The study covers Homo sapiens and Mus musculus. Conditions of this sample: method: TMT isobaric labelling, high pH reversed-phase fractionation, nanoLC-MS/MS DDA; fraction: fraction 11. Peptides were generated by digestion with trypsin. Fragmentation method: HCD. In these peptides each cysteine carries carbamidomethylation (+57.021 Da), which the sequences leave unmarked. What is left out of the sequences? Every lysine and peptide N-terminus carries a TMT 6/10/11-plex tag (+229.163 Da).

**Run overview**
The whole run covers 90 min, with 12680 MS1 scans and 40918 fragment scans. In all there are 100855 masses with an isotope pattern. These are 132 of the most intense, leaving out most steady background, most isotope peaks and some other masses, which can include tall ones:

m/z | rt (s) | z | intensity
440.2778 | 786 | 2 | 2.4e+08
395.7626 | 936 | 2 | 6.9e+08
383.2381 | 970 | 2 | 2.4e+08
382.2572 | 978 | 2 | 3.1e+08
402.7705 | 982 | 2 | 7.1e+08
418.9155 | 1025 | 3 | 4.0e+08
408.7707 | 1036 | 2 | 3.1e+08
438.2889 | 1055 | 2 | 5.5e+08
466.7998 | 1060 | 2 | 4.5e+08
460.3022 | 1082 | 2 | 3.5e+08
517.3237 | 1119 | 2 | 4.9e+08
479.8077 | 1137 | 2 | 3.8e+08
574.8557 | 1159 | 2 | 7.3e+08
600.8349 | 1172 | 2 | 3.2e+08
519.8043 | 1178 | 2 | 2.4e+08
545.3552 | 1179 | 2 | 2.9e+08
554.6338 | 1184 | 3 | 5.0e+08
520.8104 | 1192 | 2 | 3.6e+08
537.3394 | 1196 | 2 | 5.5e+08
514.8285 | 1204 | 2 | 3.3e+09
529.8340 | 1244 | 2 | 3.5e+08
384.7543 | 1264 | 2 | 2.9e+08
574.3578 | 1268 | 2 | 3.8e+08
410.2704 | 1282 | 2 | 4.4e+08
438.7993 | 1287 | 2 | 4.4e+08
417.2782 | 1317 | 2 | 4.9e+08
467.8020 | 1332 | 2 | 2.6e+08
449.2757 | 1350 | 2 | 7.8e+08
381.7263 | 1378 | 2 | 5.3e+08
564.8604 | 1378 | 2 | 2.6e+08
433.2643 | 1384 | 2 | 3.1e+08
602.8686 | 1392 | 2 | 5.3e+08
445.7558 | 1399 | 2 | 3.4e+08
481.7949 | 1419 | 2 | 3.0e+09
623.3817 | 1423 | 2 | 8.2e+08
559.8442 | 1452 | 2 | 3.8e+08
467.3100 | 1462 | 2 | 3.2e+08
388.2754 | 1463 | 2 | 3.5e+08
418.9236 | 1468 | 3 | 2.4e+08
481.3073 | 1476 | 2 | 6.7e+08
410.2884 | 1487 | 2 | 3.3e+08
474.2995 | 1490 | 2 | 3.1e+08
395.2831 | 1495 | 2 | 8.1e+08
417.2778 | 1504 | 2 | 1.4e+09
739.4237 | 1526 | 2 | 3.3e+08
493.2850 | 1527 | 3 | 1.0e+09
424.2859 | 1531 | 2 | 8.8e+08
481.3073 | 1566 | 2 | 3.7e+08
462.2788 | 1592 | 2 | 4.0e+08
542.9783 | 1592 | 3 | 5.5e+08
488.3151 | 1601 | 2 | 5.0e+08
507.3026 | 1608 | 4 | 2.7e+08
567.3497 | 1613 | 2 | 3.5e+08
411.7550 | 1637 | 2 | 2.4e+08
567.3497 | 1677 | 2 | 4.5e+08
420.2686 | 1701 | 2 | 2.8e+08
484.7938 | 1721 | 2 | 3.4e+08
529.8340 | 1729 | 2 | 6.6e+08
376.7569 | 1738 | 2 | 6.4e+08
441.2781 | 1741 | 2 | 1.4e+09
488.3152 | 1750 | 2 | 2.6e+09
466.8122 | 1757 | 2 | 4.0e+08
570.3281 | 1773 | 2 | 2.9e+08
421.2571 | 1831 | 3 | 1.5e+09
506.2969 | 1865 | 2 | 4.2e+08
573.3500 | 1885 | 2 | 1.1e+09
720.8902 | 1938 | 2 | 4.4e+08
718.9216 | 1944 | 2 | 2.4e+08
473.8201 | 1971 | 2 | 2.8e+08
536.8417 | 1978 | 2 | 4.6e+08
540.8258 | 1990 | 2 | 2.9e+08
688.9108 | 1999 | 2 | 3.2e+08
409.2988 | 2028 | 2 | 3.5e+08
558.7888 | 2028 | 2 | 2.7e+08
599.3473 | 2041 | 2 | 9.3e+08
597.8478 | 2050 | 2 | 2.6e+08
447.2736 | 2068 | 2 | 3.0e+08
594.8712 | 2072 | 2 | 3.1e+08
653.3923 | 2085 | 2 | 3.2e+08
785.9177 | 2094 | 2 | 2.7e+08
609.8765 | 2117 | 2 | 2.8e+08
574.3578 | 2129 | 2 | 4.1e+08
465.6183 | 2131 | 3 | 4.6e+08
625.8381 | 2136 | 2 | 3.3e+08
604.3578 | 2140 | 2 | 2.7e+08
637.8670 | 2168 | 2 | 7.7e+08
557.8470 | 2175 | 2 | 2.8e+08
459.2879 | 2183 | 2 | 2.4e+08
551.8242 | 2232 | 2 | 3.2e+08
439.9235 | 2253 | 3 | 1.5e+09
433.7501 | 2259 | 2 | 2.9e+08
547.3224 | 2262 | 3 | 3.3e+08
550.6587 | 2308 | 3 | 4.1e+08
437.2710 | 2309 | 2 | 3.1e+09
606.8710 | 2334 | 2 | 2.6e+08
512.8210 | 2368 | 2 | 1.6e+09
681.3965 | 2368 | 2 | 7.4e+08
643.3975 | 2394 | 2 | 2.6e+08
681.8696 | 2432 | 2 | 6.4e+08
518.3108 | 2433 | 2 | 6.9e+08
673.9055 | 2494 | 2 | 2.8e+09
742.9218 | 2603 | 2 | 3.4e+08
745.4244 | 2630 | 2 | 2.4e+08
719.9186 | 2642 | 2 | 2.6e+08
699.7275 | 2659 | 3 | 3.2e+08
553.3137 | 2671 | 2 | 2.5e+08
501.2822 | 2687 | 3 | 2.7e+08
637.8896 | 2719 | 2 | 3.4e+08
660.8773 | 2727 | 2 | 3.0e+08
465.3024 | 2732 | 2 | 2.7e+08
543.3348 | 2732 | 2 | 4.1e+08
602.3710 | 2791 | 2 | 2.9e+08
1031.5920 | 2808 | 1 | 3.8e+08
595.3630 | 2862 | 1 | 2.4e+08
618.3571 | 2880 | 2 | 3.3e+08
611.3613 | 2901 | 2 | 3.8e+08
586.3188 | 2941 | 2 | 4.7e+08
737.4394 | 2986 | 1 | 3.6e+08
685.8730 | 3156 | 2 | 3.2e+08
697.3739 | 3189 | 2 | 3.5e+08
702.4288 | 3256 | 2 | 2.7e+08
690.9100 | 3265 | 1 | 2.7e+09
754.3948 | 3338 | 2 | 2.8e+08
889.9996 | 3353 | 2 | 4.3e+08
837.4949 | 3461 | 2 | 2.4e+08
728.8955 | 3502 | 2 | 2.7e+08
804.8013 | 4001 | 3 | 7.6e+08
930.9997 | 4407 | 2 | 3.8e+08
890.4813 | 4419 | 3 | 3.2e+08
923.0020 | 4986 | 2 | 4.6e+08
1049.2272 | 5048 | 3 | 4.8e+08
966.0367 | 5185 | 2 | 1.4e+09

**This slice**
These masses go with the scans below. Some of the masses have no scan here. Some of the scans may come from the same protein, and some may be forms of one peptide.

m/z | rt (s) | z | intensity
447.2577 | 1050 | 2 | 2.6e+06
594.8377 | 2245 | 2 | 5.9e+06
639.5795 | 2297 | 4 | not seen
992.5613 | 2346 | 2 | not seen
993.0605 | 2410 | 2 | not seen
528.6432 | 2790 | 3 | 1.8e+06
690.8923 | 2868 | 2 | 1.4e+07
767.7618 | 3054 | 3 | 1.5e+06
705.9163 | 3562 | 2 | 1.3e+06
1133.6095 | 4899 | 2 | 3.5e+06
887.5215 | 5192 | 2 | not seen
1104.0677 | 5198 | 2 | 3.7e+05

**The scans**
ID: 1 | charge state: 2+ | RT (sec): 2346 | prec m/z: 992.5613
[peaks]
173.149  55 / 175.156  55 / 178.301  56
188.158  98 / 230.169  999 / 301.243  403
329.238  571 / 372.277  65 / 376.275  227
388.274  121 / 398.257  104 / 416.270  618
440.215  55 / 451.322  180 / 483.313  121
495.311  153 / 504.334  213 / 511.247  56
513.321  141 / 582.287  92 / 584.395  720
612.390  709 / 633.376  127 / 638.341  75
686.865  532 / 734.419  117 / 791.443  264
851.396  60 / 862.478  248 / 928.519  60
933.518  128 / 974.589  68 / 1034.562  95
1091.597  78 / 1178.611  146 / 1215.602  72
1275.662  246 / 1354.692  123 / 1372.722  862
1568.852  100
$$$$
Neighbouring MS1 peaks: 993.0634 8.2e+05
Peak labels: y1 +K (376.275); y2 +Q (504.334); y3 +E (633.376); y4 +T (734.419); y5 +G (791.443); y6 +A (862.478); y7 +A (933.518); y8 +T (1034.562); y9 +G (1091.597); y10 +S (1178.611); y11 +P (1275.662); y11(2+) (638.341); y12 +P (1372.722); y12(2+) (686.865); y14 +PV (1568.852); b1 +V (329.238); b2 +S (416.270); b3 +P (513.321); b4 +V (612.390); b2-H2O (398.257); b3-H2O (495.311); a1 (301.243); a2 (388.274); a4 (584.395); internal PPSGT (440.215); internal PPSGTA (511.247); whole tag (230.169)
Proposed peptide: VSPVPPSGTAAGTEQK [0.99]

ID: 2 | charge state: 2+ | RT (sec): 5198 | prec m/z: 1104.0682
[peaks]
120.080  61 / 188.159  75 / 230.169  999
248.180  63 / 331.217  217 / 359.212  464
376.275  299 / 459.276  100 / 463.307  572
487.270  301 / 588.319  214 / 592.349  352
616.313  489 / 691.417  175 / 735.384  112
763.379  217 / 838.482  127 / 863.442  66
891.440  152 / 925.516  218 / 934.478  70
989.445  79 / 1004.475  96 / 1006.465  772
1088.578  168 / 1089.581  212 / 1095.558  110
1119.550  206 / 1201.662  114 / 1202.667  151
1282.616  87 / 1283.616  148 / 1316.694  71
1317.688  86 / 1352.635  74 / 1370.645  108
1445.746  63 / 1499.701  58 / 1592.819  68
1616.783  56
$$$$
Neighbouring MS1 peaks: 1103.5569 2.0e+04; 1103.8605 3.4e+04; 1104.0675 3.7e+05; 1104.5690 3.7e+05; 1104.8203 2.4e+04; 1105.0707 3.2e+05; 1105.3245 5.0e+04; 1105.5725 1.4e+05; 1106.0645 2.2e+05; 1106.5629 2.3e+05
Peak labels: y1 +K (376.275); y2 +S (463.307); y3 +E (592.349); y4 +V (691.417); y5 +F (838.482); y6 +S (925.516); y7 +Y (1088.578); y8 +I (1201.662); y9 +D (1316.694); b1 +E (359.212); b2 +Q (487.270); b3 +E (616.313); b4 +F (763.379); b5 +Q (891.440); b6 +D (1006.465); b7 +I (1119.550); b8 +Y (1282.616); b6-NH3 (989.445); a1 (331.217); a2 (459.276); a3 (588.319); a4 (735.384); a5 (863.442); p-NH3(2+) (1095.558); immonium F (120.080); whole tag (230.169); y7 13C (1089.581); y8 13C (1202.667); y9 13C (1317.688)
Proposed peptide: EQEFQDIYSFVESK [0.99]

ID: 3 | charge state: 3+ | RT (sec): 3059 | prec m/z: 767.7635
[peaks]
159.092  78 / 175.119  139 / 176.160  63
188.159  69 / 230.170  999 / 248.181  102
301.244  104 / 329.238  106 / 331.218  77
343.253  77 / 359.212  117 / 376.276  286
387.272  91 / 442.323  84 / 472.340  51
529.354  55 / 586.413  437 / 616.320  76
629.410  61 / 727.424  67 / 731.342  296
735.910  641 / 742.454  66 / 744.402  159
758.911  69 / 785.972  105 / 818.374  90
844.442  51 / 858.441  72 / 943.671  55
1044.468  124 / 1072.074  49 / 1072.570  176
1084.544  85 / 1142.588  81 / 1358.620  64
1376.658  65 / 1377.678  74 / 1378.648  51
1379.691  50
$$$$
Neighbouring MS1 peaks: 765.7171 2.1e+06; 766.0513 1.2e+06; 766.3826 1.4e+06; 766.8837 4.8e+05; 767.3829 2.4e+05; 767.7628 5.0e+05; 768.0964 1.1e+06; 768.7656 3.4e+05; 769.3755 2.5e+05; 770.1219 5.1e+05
Peak labels: y1 +K (376.276); y3 +PL (586.413); y4 +K (943.671); y4(2+) (472.340); y6(2+) +WQ (629.410); y8(2+) +PE (742.454); y9(2+) +S (785.972); b1 +E (359.212); b3 +QE (616.320); b4 +D (731.342); b5 +S (818.374); b7 +PE (1044.468); b9 +WQ (1358.620); b10(2+) +K (858.441); a1 (331.218); immonium W (159.092); whole tag (230.170)
Proposed peptide: EQEDSPEWQKPLK [0.99]

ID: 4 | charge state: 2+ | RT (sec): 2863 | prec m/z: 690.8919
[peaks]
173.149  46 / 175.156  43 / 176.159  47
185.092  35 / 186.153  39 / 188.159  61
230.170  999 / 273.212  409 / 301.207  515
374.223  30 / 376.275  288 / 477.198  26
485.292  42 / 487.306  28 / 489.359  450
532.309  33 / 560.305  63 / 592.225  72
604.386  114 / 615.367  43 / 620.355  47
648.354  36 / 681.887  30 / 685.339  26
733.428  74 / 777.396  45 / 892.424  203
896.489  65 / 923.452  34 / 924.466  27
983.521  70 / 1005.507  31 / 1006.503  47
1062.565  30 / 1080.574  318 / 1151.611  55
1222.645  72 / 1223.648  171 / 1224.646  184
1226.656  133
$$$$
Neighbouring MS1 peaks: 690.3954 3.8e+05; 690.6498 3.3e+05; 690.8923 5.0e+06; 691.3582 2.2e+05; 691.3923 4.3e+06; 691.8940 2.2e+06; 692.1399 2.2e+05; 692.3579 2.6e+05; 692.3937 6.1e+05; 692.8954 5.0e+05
Peak labels: y1 +K (376.275); y2 +L (489.359); y3 +D (604.386); y4 +E (733.428); y5 +Y (896.489); y6 +S (983.521); y7 +P (1080.574); b1 +A (301.207); b3 +PS (485.292); b4 +Y (648.354); b5 +E (777.396); b6 +D (892.424); b7 +L (1005.507); y7-H2O (1062.565); a1 (273.212); p-H2O(2+) (681.887); internal PS (185.092); internal PSYE (477.198); internal PSYED (592.225); whole tag (230.170)
Proposed peptide: APSYEDLK [0.99]

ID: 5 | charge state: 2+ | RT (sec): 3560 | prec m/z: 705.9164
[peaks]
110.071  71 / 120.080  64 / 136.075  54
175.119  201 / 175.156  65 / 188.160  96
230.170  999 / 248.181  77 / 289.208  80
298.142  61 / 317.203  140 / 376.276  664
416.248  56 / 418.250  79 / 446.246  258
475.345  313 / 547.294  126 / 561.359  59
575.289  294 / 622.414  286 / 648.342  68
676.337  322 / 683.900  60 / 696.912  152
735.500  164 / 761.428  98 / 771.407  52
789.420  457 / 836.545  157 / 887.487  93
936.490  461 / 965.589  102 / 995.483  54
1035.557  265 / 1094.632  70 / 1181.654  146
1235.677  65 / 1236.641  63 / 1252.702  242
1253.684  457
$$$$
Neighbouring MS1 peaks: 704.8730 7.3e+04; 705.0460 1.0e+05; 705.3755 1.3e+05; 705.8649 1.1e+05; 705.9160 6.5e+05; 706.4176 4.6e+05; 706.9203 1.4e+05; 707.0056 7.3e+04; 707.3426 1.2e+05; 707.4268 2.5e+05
Peak labels: y1 +K (376.276); y2 +V (475.345); y3 +F (622.414); y4 +L (735.500); y5 +T (836.545); y6 +E (965.589); y7 +E (1094.632); b1 +S (317.203); b2 +E (446.246); b3 +E (575.289); b4 +T (676.337); b5 +L (789.420); b6 +F (936.490); b7 +V (1035.557); b5-H2O (771.407); a1 (289.208); a2 (418.250); a3 (547.294); a4 (648.342); a5 (761.428); p-H2O(2+) (696.912); immonium F (120.080); whole tag (230.170)
Proposed peptide: SEETLFVK [0.99]

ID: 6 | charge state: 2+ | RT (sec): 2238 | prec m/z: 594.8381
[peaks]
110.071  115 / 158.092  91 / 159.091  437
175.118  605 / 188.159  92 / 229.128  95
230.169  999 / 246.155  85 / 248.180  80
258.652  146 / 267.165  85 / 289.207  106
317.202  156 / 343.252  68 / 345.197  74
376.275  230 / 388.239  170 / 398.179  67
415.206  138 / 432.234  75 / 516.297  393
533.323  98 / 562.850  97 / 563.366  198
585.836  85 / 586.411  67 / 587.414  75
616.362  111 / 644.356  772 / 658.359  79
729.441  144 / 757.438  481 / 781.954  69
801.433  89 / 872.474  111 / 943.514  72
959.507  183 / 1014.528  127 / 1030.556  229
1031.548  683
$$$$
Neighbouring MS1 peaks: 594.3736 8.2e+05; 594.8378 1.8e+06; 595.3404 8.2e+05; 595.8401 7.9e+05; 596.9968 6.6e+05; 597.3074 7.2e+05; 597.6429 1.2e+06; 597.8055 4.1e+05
Peak labels: y1 +R (175.118); y2 +A (246.155); y3 +W (432.234); y6 +QQI (801.433); y7 +A (872.474); b1 +S (317.202); b2 +A (388.239); b3 +Q (516.297); b4 +Q (644.356); b5 +I (757.438); b6 +W (943.514); y1-NH3 (158.092); y2-NH3 (229.128); y3-NH3 (415.206); a1 (289.207); a4 (616.362); a5 (729.441); p-H2O(2+) (585.836); immonium W (159.091); whole tag (230.169)
Proposed peptide: SAQQIWAR [0.99]

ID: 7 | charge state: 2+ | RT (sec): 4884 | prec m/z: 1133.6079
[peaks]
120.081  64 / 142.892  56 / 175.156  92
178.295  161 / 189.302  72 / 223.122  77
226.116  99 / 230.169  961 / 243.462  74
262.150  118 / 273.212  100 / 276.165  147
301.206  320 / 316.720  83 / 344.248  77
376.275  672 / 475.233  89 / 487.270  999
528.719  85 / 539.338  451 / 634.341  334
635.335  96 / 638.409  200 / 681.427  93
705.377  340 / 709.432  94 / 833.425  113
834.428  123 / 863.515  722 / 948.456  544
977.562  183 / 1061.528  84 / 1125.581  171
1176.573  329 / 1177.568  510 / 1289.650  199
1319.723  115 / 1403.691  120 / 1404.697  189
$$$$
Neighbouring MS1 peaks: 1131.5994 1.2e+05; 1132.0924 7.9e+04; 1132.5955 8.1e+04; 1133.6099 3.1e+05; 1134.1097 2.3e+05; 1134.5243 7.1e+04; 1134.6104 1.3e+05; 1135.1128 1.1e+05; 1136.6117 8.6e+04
Peak labels: y1 +K (376.275); y2 +Y (539.338); y3 +V (638.409); y4 +A (709.432); y6 +PG (863.515); y7 +N (977.562); b1 +A (301.206); b3 +AD (487.270); b4 +F (634.341); b5 +A (705.377); b6 +Q (833.425); b7 +D (948.456); b8 +I (1061.528); b9 +D (1176.573); b10 +I (1289.650); b11 +N (1403.691); a1 (273.212); a2 (344.248); internal PGA (226.116); immonium F (120.081); whole tag (230.169); b11 13C (1404.697)
Proposed peptide: AADFAQDIDINPGAVYK [0.99]

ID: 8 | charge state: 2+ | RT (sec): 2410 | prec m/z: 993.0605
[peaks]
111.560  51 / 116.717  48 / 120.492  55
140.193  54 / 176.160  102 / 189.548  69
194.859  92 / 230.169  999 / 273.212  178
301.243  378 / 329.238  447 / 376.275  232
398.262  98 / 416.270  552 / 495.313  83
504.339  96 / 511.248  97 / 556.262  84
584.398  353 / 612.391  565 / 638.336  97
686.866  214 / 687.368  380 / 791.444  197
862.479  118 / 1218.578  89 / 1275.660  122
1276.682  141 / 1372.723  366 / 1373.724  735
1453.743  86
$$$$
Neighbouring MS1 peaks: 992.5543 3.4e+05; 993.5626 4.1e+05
Peak labels: y1 +K (376.275); y5 (791.444); y6 +A (862.479); y11 (1275.660); y11(2+) (638.336); y12 +P (1372.723); y12(2+) (686.866); b1 +V (329.238); b2 +S (416.270); b4 +PV (612.391); b2-H2O (398.262); b3-H2O (495.313); a1 (301.243); a4 (584.398); internal PPSGTA (511.248); whole tag (230.169); y12(2+) 13C (687.368); y12 13C (1373.724)
Proposed peptide: VSPVPPSGTAAGTEQK at M+1 [0.99]

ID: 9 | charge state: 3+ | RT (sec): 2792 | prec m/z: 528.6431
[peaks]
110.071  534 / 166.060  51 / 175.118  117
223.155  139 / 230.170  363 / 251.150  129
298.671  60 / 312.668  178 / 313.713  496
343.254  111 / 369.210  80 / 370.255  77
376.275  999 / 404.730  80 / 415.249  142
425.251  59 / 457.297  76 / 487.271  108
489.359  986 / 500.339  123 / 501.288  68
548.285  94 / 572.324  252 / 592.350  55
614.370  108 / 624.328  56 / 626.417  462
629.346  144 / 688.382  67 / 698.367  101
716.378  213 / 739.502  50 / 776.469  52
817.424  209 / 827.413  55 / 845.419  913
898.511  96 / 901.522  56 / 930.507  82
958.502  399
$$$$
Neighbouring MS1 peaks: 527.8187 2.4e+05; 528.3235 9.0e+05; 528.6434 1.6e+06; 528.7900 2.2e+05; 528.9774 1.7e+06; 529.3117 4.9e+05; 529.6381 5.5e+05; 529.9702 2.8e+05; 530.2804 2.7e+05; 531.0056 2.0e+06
Peak labels: y1 +K (376.275); y2 +I (489.359); y3 +H (626.417); y3(2+) (313.713); y4 +I (739.502); y4(2+) (370.255); b1 +I (343.254); b2 +N (457.297); b3 +D (572.324); b4 +G (629.346); b5 +S (716.378); b6 +E (845.419); b7 +I (958.502); b8(2+) +H (548.285); b5-H2O (698.367); b6-H2O (827.413); a5 (688.382); a6 (817.424); a7 (930.507); internal IH-CO (223.155); internal IH (251.150); immonium H (110.071); whole tag (230.170)
Proposed peptide: INDGSEIHIK [0.99]

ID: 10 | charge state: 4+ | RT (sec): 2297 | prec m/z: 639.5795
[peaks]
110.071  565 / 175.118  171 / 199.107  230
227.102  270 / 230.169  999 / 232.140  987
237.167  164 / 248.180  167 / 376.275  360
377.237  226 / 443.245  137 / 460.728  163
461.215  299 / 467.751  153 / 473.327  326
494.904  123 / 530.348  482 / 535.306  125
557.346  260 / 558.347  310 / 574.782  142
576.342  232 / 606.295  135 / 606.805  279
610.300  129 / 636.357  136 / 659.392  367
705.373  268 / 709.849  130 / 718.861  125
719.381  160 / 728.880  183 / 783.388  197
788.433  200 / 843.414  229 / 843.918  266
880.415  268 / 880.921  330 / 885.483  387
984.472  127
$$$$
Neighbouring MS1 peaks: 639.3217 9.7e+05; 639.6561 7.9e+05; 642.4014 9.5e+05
Peak labels: y1 +K (376.275); y2 +P (473.327); y2(2+) (237.167); y3 +G (530.348); y4 +E (659.392); y5 +E (788.433); y6 +P (885.483); y6(2+) (443.245); b3 +SAF (535.306); b4 +T (636.357); b5 +M[+15.9949] (783.388); b6(2+) +H (460.728); b8(2+) +VE (574.782); b9(2+) +A (610.300); immonium H (110.071); whole tag (230.169)
Proposed peptide: SAFTM[+15.9949]HVEAGHSAVPEEGPK [0.99]

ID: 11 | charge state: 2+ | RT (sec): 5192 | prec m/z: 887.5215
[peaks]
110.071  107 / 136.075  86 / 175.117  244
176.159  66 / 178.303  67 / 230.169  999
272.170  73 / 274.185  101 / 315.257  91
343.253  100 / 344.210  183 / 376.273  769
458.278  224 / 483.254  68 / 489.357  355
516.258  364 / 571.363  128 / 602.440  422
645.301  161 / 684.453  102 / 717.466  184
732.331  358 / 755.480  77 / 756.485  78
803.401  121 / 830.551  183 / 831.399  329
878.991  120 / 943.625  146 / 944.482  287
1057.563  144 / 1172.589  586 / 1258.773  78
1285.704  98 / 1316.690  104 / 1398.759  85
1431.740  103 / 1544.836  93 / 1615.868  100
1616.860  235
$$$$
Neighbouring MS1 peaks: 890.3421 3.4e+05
Peak labels: y1 +K (376.273); y2 +I (489.357); y3 +I (602.440); y4 +D (717.466); y5 +L (830.551); y6 +L (943.625); y9 +ESV (1258.773); b1 +N (344.210); b3 +GD (516.258); b4 +E (645.301); b5 +S (732.331); b6 +V (831.399); b7 +L (944.482); b8 +L (1057.563); b9 +D (1172.589); b11 +II (1398.759); a6 (803.401); whole tag (230.169)
Proposed peptide: NGDESVLLDIIK [0.99]

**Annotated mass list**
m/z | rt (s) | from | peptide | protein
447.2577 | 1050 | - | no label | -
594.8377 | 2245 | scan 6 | SAQQIWAR | Znf462
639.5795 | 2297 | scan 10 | SAFTM[+15.9949]HVEAGHSAVPEEGPK | Znf462
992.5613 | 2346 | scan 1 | VSPVPPSGTAAGTEQK | Znf462
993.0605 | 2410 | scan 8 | VSPVPPSGTAAGTEQK at M+1 | Znf462
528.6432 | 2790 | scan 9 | INDGSEIHIK | Orc1
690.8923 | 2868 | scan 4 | APSYEDLK | Znf462
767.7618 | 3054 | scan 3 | EQEDSPEWQKPLK | Orc1
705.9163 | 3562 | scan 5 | SEETLFVK | Orc1
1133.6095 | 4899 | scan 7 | AADFAQDIDINPGAVYK | Znf462
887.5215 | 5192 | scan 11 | NGDESVLLDIIK | Znf462
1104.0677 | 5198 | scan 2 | EQEFQDIYSFVESK | Orc1

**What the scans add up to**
- Scans 1, 4, 6, 7, 8, 10 and 11: 6 peptides of Zinc finger protein 462 (Znf462, B1AWL2). These scans cover residues 13-20, 749-756, 1386-1397, 1489-1505, 2160-2175 and 2222-2241 of its 2495 residues.
- Scans 2, 3, 5 and 9: 4 peptides of Origin recognition complex subunit 1 (Orc1, Q9Z1N2). These scans cover residues 38-47, 149-156, 177-189 and 487-500 of its 840 residues.